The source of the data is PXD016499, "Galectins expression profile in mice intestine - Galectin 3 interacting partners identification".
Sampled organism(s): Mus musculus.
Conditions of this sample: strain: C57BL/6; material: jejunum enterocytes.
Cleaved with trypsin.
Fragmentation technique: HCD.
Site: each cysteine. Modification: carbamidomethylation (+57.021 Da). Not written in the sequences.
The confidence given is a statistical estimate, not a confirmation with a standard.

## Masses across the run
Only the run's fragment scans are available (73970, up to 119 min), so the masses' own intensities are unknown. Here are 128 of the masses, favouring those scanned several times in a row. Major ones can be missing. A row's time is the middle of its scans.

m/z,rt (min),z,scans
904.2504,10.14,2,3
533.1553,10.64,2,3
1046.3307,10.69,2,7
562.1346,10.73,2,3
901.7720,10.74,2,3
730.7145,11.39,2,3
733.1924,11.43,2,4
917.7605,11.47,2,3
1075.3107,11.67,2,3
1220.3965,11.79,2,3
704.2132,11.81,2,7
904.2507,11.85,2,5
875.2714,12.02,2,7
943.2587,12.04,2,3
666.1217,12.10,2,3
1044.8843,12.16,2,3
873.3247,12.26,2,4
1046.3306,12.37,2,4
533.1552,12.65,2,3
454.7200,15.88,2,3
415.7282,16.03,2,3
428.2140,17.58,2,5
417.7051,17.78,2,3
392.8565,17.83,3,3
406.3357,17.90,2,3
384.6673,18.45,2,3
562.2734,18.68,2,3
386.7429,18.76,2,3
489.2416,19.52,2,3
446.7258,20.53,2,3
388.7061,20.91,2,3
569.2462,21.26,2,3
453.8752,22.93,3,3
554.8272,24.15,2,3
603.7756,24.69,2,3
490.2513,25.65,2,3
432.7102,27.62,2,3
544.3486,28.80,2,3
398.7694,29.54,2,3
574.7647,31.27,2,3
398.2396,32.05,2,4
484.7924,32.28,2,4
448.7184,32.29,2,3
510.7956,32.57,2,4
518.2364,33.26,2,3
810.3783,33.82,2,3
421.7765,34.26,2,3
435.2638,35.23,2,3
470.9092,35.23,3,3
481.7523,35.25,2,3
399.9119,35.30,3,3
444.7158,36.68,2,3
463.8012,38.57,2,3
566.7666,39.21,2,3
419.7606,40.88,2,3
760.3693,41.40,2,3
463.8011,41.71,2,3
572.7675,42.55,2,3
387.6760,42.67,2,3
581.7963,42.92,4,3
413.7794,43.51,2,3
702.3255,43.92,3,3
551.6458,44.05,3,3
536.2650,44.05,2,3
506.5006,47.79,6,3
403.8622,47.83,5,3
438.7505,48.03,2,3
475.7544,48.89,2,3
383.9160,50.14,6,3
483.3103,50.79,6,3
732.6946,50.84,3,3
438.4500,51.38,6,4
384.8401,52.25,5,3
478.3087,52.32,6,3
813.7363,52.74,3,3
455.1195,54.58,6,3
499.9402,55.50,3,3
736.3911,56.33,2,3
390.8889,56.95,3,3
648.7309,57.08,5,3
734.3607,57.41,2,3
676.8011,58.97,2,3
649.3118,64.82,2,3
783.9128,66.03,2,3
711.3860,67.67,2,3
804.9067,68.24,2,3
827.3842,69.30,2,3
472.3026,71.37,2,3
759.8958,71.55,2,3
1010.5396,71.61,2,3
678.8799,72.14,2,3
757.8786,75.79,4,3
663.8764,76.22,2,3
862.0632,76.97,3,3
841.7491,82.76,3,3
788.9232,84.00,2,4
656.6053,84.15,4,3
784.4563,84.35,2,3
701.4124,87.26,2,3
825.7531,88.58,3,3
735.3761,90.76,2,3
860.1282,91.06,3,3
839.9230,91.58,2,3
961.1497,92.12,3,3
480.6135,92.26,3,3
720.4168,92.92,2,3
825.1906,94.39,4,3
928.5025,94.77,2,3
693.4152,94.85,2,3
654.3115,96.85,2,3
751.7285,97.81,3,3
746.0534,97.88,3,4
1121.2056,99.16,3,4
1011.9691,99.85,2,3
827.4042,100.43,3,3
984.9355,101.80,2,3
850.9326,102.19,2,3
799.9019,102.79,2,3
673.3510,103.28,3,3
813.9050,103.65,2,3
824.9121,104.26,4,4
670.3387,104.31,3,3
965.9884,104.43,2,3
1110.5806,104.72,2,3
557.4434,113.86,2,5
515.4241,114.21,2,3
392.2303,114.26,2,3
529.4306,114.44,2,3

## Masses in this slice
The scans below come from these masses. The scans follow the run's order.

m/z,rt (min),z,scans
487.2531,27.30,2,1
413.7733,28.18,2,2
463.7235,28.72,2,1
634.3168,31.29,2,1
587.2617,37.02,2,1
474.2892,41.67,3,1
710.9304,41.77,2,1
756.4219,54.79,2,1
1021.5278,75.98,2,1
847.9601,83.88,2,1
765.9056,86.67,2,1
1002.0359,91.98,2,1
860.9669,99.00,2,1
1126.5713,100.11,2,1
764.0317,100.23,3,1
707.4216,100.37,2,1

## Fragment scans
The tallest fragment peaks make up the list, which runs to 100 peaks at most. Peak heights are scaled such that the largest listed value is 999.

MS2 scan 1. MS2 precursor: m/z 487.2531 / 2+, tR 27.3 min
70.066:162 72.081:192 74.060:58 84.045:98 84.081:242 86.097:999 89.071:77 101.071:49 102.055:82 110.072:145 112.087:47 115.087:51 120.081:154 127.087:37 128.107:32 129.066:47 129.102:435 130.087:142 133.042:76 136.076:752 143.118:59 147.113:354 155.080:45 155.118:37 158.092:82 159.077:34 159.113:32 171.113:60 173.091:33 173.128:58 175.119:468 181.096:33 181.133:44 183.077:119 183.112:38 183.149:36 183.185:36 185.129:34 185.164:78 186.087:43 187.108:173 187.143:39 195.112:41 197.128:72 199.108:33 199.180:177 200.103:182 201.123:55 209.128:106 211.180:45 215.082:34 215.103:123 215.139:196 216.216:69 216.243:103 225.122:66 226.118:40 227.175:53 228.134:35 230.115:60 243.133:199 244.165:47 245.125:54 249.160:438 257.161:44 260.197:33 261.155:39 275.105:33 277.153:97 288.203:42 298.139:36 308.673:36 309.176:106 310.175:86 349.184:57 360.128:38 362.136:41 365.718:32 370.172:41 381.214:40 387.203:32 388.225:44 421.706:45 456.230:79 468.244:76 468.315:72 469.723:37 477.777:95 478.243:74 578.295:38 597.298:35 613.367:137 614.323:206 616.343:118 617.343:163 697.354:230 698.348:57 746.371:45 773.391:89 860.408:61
Possible identities: {"LYTQSAYK": "99%"}
Fragment annotation: 74.060 immonium T, 84.045 immonium Q-NH3, 84.081 immonium K-NH3, 86.097 immonium L/I, 101.071 immonium Q, 129.102 y1-H2O, 130.087 y1-NH3, 136.076 immonium Y, 147.113 y1, 249.160 a2, 277.153 b2, 310.175 y2, 349.184 y6 2+, 381.214 y3, 421.706 y7-H2O 2+, 468.244 y4, 478.243 p-H2O 2+, 578.295 y5-H2O, 697.354 y6, 860.408 y7

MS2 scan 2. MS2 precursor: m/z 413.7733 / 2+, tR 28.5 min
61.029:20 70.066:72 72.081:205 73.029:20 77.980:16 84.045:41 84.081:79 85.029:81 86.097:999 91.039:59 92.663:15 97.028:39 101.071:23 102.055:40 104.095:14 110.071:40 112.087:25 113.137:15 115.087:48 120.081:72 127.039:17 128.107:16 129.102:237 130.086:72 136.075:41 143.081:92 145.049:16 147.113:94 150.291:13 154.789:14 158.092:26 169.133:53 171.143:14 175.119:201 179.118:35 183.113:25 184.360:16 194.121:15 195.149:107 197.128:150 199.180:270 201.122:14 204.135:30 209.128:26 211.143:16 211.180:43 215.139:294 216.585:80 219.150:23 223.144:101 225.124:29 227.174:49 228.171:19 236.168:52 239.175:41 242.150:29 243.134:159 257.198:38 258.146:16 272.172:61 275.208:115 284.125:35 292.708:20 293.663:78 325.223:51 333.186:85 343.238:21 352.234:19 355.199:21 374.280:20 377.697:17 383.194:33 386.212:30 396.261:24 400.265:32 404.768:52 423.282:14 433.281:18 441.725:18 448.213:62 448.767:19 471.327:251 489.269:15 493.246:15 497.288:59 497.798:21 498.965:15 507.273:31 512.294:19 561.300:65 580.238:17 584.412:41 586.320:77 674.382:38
Possible identities: {"ELLPVKK": "70%"}
Fragment annotation: 70.066 immonium P, 72.081 immonium V, 84.045 immonium E-H2O, 84.081 immonium K-NH3, 86.097 immonium L/I, 102.055 a1, 129.102 y1-H2O, 130.086 y1-NH3, 147.113 y1, 169.133 PV-CO internal, 197.128 PV internal, 199.180 LL-CO internal, 211.143 LP internal, 215.139 a2, 225.124 b2-H2O, 227.174 LL internal, 228.171 VK internal, 236.168 y4 2+, 243.134 b2, 257.198 y2-H2O, 275.208 y2, 292.708 y5 2+, 325.223 PVK internal, 374.280 y3, 404.768 p-H2O 2+, 471.327 y4, 584.412 y5

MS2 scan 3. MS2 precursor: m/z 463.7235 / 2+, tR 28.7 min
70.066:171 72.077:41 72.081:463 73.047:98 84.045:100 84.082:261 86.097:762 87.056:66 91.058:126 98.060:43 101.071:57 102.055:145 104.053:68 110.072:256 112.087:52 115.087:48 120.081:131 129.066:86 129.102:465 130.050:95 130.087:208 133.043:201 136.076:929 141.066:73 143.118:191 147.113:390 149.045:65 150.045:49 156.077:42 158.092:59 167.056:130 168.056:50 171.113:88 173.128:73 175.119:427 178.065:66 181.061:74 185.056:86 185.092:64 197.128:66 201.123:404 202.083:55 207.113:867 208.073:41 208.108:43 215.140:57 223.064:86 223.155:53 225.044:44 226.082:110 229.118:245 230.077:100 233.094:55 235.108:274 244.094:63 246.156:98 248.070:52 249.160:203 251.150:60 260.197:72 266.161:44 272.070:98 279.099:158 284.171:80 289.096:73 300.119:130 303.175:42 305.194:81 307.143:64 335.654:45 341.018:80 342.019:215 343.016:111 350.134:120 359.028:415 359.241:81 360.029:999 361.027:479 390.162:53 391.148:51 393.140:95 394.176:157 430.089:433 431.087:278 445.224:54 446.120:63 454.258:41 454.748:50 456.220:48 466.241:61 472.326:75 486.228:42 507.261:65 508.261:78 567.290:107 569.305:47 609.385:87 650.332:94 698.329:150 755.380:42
Possible identities: {"VEMTYQR": "99%"}
Fragment annotation: 72.081 immonium V, 84.045 immonium E-H2O, 101.071 immonium Q, 102.055 immonium E, 104.053 immonium M, 112.087 immonium R-NH3, 136.076 immonium Y, 158.092 y1-NH3, 175.119 y1, 201.123 a2, 229.118 b2, 303.175 y2, 466.241 y3, 567.290 y4, 698.329 y5

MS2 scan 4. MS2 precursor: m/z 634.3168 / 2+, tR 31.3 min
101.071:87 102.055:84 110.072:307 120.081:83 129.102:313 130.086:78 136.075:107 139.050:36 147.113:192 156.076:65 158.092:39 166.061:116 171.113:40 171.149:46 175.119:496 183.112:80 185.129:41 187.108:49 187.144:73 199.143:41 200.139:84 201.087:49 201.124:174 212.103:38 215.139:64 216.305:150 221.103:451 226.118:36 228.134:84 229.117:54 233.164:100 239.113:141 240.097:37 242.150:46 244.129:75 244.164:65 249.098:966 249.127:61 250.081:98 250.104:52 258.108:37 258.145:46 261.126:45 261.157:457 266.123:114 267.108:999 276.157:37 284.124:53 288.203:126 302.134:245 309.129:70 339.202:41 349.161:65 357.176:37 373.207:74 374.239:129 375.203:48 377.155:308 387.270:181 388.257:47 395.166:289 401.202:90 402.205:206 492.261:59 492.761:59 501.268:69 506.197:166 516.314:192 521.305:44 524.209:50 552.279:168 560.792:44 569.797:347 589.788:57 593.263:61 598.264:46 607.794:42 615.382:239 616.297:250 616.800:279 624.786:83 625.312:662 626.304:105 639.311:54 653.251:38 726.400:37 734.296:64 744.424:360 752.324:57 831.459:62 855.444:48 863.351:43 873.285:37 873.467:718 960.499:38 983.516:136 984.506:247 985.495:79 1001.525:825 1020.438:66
Possible identities: {"EHQEEVEVLR": "99%"}
Fragment annotation: 101.071 immonium Q, 102.055 a1, 110.072 immonium H, 158.092 y1-NH3, 175.119 y1, 201.124 EV-CO internal, 229.117 EV internal, 239.113 a2, 240.097 QE-H2O internal, 249.098 b2-H2O, 258.108 QE internal, 266.123 HQ internal, 267.108 b2, 288.203 y2, 377.155 b3-H2O, 387.270 y3, 395.166 b3, 492.261 y8-H2O 2+, 492.761 y8-H2O 2+ 13C, 501.268 y8 2+, 506.197 b4-H2O, 516.314 y4, 524.209 b4, 560.792 y9-H2O 2+, 569.797 y9 2+, 615.382 y5, 625.312 p-H2O 2+, 653.251 b5, 744.424 y6, 752.324 b6, 863.351 b7-H2O, 873.467 y7, 983.516 y8-H2O, 984.506 y8-NH3, 1001.525 y8

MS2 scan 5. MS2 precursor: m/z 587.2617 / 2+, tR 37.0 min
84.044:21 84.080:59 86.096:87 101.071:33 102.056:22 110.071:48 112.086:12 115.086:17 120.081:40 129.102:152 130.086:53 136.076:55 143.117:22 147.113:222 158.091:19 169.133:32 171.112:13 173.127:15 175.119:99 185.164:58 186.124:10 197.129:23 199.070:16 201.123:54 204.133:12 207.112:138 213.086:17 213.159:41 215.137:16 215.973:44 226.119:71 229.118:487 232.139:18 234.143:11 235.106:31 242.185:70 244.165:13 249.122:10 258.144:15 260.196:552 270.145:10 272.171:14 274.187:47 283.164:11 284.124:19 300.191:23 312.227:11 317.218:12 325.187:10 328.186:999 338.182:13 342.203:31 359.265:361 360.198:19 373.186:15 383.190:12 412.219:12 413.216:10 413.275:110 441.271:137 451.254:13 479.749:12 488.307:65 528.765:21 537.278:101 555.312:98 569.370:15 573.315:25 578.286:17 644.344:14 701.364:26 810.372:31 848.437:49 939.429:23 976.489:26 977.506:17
Possible identities: {"SFEGSNYDVR": "90%"}
Fragment annotation: 84.044 immonium E-H2O, 102.056 immonium E, 112.086 immonium R-NH3, 120.081 immonium F, 136.076 immonium Y, 158.091 y1-NH3, 175.119 y1, 207.112 a2, 235.106 b2, 274.187 y2, 810.372 y7
Probable co-eluting peptide: VPQFQNVQGR (2+, m/z 586.81): 197.129 b2, 232.139 y2, 325.187 b3, 360.198 y3, 701.364 y6, 848.437 y7, 976.489 y8

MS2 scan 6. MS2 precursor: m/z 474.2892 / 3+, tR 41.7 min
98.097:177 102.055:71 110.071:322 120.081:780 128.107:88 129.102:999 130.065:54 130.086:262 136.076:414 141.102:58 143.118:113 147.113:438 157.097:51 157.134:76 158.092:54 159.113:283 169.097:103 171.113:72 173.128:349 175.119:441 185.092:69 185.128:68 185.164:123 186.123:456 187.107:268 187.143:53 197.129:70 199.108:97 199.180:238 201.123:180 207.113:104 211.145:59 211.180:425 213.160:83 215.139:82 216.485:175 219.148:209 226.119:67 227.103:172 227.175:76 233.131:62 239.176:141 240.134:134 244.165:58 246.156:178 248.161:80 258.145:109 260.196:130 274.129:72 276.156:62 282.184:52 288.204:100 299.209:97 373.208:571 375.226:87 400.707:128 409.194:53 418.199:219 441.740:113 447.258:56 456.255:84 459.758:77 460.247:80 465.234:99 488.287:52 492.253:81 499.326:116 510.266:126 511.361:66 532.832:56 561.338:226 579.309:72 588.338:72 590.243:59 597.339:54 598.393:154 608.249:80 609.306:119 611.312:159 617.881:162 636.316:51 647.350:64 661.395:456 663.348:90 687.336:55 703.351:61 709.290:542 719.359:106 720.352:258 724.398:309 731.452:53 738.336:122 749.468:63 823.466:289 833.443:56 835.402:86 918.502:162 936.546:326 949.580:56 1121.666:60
Possible identities: {"VSLGKLVLTHPEK": "99%"}
Fragment annotation: 102.055 immonium E, 110.071 immonium H, 129.102 y1-H2O, 130.086 y1-NH3, 147.113 y1, 159.113 a2, 169.097 b2-H2O, 187.107 b2, 258.145 y2-H2O, 276.156 y2, 282.184 b3-H2O, 299.209 LGK internal, 373.208 y3, 492.253 y4-H2O, 510.266 y4, 532.832 y9 2+, 561.338 y10 2+, 598.393 b6, 611.312 y5, 617.881 y11 2+, 661.395 y12 2+, 724.398 y6, 823.466 y7, 936.546 y8, 1121.666 y10

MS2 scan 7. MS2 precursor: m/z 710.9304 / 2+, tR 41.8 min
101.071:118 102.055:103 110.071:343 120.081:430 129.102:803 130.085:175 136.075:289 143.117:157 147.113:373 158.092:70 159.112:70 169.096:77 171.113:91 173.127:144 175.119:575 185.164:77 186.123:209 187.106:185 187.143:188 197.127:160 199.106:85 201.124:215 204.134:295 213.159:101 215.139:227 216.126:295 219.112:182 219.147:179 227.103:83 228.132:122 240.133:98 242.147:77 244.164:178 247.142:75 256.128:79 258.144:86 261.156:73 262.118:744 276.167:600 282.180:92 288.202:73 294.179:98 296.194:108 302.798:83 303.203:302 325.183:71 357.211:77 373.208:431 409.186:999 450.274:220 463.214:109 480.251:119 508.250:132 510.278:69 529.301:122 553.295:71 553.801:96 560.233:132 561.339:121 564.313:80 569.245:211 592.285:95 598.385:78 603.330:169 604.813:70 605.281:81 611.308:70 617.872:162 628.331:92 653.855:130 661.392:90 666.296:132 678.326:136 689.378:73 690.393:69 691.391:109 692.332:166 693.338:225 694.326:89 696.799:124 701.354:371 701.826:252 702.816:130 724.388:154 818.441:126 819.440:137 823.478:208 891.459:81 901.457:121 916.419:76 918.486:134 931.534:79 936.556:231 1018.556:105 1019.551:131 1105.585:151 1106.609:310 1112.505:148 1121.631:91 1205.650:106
Same neutral mass as scan 6, in a different charge state and at about the same time. The peaks in common include scan 6's y3, y5, y6, y7, y8, y10 2+, y11 2+ and y12 2+.
Possible identities: {"VSLGKLVLTHPEK": "99%"}
Fragment annotation: 102.055 immonium E, 110.071 immonium H, 129.102 y1-H2O, 130.085 y1-NH3, 147.113 y1, 159.112 a2, 169.096 b2-H2O, 187.106 b2, 258.144 y2-H2O, 282.180 b3-H2O, 357.211 b4, 373.208 y3, 561.339 y10 2+, 598.385 b6, 611.308 y5, 617.872 y11 2+, 661.392 y12 2+, 724.388 y6, 823.478 y7, 936.556 y8

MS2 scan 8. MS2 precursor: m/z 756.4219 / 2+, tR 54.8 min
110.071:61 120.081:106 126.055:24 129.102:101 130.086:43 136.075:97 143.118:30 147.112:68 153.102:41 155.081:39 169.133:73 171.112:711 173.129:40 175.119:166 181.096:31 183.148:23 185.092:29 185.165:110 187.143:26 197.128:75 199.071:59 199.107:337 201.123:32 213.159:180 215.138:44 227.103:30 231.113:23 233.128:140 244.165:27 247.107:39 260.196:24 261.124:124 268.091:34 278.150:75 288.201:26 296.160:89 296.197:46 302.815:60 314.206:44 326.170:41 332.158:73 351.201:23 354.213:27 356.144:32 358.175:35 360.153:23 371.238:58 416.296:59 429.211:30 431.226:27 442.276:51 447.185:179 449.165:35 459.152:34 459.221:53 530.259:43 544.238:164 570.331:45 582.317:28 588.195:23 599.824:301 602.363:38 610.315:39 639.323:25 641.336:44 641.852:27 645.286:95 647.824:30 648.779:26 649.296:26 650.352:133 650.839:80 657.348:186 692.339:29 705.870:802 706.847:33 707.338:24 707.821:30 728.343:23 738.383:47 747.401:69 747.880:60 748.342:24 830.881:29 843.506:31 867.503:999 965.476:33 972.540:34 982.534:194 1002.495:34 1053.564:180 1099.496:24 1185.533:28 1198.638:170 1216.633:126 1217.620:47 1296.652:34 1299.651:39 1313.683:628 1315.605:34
Possible identities: {"VLTPEEQLADKLR": "90%"}
Fragment annotation: 175.119 y1, 185.165 a2, 213.159 b2, 288.201 y2, 296.197 b3-H2O, 314.206 b3, 416.296 y3, 599.824 y10 2+, 602.363 y5, 641.336 y11-H2O 2+, 650.352 y11 2+, 843.506 y7, 972.540 y8, 1198.638 y10
Probable co-eluting peptide: TPPYADPSLQAPVR (2+, m/z 756.40): 199.107 b2, 296.160 b3, 371.238 y3, 442.276 y4, 459.221 b4, 530.259 b5, 570.331 y5, 645.286 b6, 867.503 y8, 982.534 y9, 1053.564 y10, 1216.633 y11, 1313.683 y12

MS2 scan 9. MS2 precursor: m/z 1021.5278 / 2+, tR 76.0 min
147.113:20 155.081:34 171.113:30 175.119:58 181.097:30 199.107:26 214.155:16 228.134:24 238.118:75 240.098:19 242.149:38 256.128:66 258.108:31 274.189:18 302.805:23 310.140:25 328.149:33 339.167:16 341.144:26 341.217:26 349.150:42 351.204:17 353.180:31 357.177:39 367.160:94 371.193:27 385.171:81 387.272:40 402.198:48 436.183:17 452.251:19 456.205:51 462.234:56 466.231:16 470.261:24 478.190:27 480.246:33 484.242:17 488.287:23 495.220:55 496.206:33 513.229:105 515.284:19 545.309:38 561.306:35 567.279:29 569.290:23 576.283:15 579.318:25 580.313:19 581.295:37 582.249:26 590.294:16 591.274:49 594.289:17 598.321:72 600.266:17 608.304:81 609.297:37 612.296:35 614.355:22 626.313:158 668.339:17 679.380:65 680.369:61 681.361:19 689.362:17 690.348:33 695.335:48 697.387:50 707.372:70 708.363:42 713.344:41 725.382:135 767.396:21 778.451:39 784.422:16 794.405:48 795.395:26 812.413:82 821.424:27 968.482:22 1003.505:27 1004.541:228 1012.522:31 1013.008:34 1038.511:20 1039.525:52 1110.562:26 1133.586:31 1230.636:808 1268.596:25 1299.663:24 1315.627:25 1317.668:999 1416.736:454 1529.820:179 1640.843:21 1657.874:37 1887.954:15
Possible identities: {"GPTEQLVSPEPEVYEIVR": "99%"}
Fragment annotation: 155.081 b2, 171.113 PT-CO internal, 175.119 y1, 181.097 PT-H2O internal, 199.107 PT internal, 214.155 QL-CO internal, 228.134 a3, 238.118 b3-H2O, 240.098 EQ-H2O internal, 242.149 QL internal, 256.128 b3, 258.108 EQ internal, 274.189 y2, 310.140 PTE-H2O internal, 328.149 PTE internal, 341.217 QLV internal, 353.180 EQL-H2O internal, 357.177 a4, 367.160 b4-H2O, 371.193 EQL internal, 385.171 b4, 387.272 y3, 456.205 PTEQ internal, 470.261 EQLV internal, 495.220 b5-H2O, 496.206 b5-NH3, 513.229 b5, 569.290 PTEQL internal, 598.321 a6, 608.304 b6-H2O, 626.313 b6, 679.380 y5, 697.387 a7, 707.372 b7-H2O, 708.363 b7-NH3, 725.382 b7, 778.451 y6, 784.422 a8, 794.405 b8-H2O, 795.395 b8-NH3, 812.413 b8, 1004.541 y8, 1012.522 p-H2O 2+, 1013.008 p-NH3 2+, 1038.511 b10, 1133.586 y9, 1230.636 y10, 1299.663 y11-H2O, 1317.668 y11, 1416.736 y12, 1529.820 y13, 1640.843 y14-NH3, 1657.874 y14, 1887.954 y16

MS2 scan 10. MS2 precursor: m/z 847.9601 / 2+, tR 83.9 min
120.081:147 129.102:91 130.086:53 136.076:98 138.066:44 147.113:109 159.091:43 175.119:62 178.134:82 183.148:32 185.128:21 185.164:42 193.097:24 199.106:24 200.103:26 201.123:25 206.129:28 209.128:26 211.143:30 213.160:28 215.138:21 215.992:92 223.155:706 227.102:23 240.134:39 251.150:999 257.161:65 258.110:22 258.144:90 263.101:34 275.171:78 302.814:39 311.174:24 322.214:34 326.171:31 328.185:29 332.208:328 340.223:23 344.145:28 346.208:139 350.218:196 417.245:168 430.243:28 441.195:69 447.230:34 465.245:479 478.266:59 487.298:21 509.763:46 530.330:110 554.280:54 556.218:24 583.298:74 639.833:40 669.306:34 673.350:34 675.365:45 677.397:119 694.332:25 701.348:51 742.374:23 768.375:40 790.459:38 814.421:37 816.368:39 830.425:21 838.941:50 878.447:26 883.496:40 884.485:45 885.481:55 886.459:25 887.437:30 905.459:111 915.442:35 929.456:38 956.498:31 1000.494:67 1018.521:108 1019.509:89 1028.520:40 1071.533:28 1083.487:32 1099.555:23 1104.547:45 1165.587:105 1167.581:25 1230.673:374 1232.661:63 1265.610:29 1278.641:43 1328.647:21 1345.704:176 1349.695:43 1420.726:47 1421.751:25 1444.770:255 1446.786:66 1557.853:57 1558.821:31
Possible identities: {"HLVDPIDDIFLAAQK": "99%"}
Fragment annotation: 120.081 immonium F, 129.102 y1-H2O, 130.086 y1-NH3, 147.113 y1, 183.148 PI-CO internal, 185.128 LA internal, 185.164 LV-CO internal, 200.103 AQ internal, 211.143 PI internal, 213.160 LV internal, 223.155 a2, 251.150 b2, 257.161 y2-H2O, 258.144 y2-NH3, 275.171 y2, 326.171 DPI internal, 328.185 LVD internal, 332.208 b3-H2O, 344.145 IDD internal, 346.208 y3, 350.218 b3, 417.245 y4, 441.195 DPID internal, 447.230 b4-H2O, 465.245 b4, 509.763 b9 2+, 530.330 y5, 554.280 PIDDI internal, 583.298 b10 2+, 639.833 b11 2+, 673.350 y12 2+, 677.397 y6, 701.348 PIDDIF internal, 1018.521 b9, 1165.587 b10, 1230.673 y11, 1345.704 y12, 1349.695 b12, 1444.770 y13, 1557.853 y14

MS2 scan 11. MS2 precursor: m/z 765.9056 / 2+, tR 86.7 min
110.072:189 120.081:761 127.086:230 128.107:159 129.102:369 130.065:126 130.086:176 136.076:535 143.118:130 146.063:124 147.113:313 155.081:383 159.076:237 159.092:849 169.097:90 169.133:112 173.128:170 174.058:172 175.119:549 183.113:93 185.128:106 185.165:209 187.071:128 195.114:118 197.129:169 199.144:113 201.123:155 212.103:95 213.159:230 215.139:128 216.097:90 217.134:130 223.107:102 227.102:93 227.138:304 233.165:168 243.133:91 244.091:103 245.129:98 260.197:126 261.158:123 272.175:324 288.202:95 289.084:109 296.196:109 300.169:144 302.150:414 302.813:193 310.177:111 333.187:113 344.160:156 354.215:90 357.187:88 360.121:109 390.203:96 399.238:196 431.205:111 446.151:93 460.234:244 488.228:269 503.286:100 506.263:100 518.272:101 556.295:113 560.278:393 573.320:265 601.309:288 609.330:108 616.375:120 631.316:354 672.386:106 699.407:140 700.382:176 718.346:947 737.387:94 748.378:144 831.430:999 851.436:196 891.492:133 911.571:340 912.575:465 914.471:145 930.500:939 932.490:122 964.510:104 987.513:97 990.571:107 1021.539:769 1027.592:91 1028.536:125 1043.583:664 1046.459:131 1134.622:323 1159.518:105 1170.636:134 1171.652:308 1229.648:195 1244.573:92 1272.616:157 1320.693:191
Possible identities: {"GPFWLVLSAGGAAER": "99%"}
Fragment annotation: 120.081 immonium F, 127.086 a2, 155.081 b2, 159.092 immonium W, 175.119 y1, 216.097 SAG internal, 302.150 b3, 357.187 y3-H2O, 399.238 WLV internal, 431.205 PFW internal, 460.234 a4, 488.228 b4, 560.278 y6, 573.320 a5, 601.309 b5, 631.316 y7, 672.386 a6, 700.382 b6, 718.346 y8, 737.387 y14 2+, 831.430 y9, 930.500 y10, 1043.583 y11

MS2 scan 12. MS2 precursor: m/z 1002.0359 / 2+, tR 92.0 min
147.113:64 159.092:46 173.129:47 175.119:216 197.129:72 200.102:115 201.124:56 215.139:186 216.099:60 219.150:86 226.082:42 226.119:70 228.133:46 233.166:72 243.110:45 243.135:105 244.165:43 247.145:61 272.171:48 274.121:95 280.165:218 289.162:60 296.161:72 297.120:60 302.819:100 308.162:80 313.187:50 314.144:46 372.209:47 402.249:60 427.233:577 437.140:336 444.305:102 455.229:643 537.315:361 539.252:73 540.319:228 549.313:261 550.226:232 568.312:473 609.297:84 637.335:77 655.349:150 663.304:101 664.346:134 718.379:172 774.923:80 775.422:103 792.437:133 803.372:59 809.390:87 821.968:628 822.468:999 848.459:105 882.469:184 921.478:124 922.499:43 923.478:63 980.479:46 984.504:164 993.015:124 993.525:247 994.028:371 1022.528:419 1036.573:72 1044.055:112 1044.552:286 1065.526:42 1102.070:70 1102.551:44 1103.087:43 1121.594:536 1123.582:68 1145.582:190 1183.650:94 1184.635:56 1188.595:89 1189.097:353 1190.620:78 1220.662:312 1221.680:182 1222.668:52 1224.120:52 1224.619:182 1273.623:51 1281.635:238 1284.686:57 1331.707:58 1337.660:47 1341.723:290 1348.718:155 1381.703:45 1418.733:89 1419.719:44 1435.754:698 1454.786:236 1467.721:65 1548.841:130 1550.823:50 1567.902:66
Possible identities: {"[-17.0265]-QPVFISQVVTEKDFLNR": "99%"}
Fragment annotation: 175.119 y1, 280.165 a3, 289.162 y2, 308.162 b3, 402.249 y3, 427.233 a4, 455.229 b4, 540.319 a5, 549.313 y4, 568.312 b5, 637.335 b6-H2O, 655.349 b6, 664.346 y5, 718.379 y12 2+, 774.923 y13 2+, 775.422 y13 2+ 13C, 792.437 y6, 848.459 y14 2+, 882.469 b8, 921.478 y7, 993.525 p-NH3 2+, 994.028 p-NH3 2+ 13C, 1022.528 y8, 1121.594 y9, 1220.662 y10, 1331.707 y11-NH3, 1348.718 y11, 1418.733 y12-NH3, 1435.754 y12, 1548.841 y13

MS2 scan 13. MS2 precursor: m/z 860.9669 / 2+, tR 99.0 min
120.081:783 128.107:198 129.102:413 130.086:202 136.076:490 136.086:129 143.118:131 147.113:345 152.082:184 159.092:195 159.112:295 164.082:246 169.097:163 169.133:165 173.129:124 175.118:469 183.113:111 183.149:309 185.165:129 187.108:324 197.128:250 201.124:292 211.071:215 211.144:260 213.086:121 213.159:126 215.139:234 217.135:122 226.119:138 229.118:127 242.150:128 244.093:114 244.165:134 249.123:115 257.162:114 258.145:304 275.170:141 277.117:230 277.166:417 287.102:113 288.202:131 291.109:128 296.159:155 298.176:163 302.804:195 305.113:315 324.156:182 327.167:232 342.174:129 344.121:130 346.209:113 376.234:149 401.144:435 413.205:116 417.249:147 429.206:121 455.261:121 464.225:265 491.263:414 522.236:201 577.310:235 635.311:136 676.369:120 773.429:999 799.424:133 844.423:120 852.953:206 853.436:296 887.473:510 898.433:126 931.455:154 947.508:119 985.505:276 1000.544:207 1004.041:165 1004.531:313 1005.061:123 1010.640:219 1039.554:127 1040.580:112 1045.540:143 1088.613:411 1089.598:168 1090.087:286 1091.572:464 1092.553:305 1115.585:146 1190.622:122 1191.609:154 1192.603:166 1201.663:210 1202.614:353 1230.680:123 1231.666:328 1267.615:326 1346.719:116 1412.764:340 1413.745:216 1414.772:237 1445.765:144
Against scan 10, the neutral mass is about 26.01 Da heavier. The peaks in common include that scan's y1, y2, y3, y4 and y11. Moved by the same mass: that scan's b2 to 277.166, b3 to 376.234, b4 to 491.263, b10 to 1191.609.
Possible identities: {"[+26.0157]-HLVDPIDDIFLAAQK": "90%"}
Fragment annotation: 120.081 immonium F, 129.102 y1-H2O, 130.086 y1-NH3, 136.086 a1, 147.113 y1, 164.082 b1, 257.162 y2-H2O, 258.145 y2-NH3, 275.170 y2, 277.166 b2, 346.209 y3, 376.234 b3, 417.249 y4, 491.263 b4, 931.455 b8, 1191.609 b10, 1192.603 b10 13C, 1230.680 y11

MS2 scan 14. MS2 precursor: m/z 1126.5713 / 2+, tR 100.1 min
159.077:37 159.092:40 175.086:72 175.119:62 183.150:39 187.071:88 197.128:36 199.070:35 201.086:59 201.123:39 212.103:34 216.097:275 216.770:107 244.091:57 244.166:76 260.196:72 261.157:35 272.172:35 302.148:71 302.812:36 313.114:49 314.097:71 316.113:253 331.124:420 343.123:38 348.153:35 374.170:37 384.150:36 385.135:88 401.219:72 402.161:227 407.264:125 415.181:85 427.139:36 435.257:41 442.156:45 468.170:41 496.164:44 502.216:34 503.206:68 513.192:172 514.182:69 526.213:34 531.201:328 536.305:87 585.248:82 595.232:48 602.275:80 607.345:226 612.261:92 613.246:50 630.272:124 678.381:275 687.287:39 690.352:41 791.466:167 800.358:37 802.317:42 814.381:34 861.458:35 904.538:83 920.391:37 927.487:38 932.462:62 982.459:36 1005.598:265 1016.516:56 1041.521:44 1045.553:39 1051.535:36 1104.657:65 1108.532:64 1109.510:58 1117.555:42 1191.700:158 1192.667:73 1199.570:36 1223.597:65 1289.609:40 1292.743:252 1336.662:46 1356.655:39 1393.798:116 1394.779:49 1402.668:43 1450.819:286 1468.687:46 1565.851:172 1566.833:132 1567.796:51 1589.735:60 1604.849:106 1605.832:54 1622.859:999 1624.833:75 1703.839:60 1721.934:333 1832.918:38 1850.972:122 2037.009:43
Possible identities: {"SQDAEVGDGTTSVTLLAAEFLK": "99%"}
Fragment annotation: 159.077 GT internal, 187.071 DA internal, 199.070 b2-NH3, 201.086 AE internal, 201.123 VT internal, 216.097 b2, 244.091 QD internal, 260.196 y2, 261.157 FL internal, 313.114 b3-H2O, 314.097 b3-NH3, 316.113 DAE internal, 331.124 b3, 348.153 AEF internal, 384.150 b4-H2O, 385.135 b4-NH3, 402.161 b4, 407.264 y3, 415.181 DAEV internal, 503.206 a5, 513.192 b5-H2O, 514.182 b5-NH3, 531.201 b5, 536.305 y4, 602.275 a6, 607.345 y5, 612.261 b6-H2O, 613.246 b6-NH3, 630.272 b6, 678.381 y6, 687.287 b7, 791.466 y7, 802.317 b8, 861.458 y17 2+, 904.538 y8, 1005.598 y9, 1104.657 y10, 1117.555 p-H2O 2+, 1191.700 y11, 1292.743 y12, 1393.798 y13, 1450.819 y14, 1565.851 y15, 1604.849 y16-H2O, 1605.832 y16-NH3, 1622.859 y16, 1721.934 y17, 1850.972 y18, 2037.009 y20

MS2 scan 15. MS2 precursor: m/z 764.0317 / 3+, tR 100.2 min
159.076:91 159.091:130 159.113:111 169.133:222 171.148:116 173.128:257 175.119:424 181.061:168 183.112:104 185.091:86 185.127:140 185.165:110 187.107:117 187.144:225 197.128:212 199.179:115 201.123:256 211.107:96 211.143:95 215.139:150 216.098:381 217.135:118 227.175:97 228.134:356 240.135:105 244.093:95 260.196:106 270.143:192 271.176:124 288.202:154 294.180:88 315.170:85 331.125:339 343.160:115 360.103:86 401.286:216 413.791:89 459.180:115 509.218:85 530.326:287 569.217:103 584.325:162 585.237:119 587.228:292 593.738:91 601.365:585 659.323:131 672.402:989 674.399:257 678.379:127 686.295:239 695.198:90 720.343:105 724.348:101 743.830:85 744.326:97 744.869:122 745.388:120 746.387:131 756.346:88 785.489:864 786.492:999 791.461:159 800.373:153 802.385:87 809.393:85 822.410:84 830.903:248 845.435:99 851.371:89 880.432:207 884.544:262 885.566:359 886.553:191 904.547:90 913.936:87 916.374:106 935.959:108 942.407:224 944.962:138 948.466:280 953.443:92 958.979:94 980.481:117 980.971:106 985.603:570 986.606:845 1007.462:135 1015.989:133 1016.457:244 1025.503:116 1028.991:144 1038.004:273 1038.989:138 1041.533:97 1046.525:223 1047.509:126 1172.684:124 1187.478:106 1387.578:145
Possible identities: {"SQDAEVGDGTTSVTLLAAEFLK, carrying a calcium ion in place of two protons (+37.947 Da) at an undetermined site": "40%"}
Fragment annotation: 216.098 b2, 260.196 y2, 331.125 b3, 678.379 y6, 791.461 y7, 802.385 y15 2+, 830.903 y16 2+, 880.432 y17 2+, 886.553 y8-H2O, 904.547 y8, 935.959 y18-H2O 2+, 944.962 y18 2+, 980.481 y19 2+, 1028.991 y20-H2O 2+, 1038.004 y20 2+

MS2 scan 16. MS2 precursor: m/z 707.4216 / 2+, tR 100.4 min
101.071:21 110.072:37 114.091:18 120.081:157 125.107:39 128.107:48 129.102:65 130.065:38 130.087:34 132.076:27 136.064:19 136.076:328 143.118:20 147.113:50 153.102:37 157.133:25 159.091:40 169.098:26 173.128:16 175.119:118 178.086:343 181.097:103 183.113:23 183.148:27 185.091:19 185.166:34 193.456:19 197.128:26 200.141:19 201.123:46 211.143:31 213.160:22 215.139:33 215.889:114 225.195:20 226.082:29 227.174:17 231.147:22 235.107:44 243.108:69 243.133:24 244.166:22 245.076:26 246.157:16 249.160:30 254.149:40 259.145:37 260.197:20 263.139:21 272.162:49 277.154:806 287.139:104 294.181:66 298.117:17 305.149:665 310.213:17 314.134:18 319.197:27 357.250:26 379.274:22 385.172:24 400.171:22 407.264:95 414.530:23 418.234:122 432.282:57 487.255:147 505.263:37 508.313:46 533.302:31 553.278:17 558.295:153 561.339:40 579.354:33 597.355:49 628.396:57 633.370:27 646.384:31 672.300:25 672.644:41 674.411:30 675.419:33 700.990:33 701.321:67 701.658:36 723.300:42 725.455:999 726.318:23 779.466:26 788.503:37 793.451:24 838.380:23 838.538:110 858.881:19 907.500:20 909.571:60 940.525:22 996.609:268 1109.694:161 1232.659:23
Possible identities: {"[+42.0106]-YVISAIPPVLTAK": "85%"}
Fragment annotation: 129.102 y1-H2O, 130.087 y1-NH3, 136.076 immonium Y, 147.113 y1, 178.086 a1, 183.148 IP-CO internal, 185.166 VI-CO internal, 197.128 PV internal, 201.123 y2-NH3, 211.143 IP internal, 213.160 VI internal, 215.139 LT internal, 254.149 ISA-H2O internal, 272.162 ISA internal, 277.154 a2, 287.139 b2-H2O, 294.181 PPV internal, 305.149 b2, 310.213 PVL internal, 319.197 y3, 407.264 IPPV internal, 418.234 b3, 432.282 y4, 487.255 b4-H2O, 505.263 b4, 508.313 PPVLT internal, 558.295 b5-H2O, 628.396 y6, 725.455 y7, 838.538 y8, 909.571 y9, 996.609 y10, 1109.694 y11

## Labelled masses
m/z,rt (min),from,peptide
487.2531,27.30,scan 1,LYTQSAYK
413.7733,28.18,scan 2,ELLPVKK (uncertain)
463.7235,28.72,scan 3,VEMTYQR
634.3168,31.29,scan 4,EHQEEVEVLR
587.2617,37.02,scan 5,SFEGSNYDVR
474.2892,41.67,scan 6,VSLGKLVLTHPEK
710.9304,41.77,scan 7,VSLGKLVLTHPEK
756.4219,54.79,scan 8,VLTPEEQLADKLR
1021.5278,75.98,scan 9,GPTEQLVSPEPEVYEIVR
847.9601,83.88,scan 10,HLVDPIDDIFLAAQK
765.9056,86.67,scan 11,GPFWLVLSAGGAAER
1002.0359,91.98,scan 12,[-17.0265]-QPVFISQVVTEKDFLNR
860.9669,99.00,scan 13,[+26.0157]-HLVDPIDDIFLAAQK
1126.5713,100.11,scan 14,SQDAEVGDGTTSVTLLAAEFLK
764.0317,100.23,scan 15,"SQDAEVGDGTTSVTLLAAEFLK, carrying a calcium ion in place of two protons (+37.947 Da) at an undetermined site (only a guess)"
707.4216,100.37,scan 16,[+42.0106]-YVISAIPPVLTAK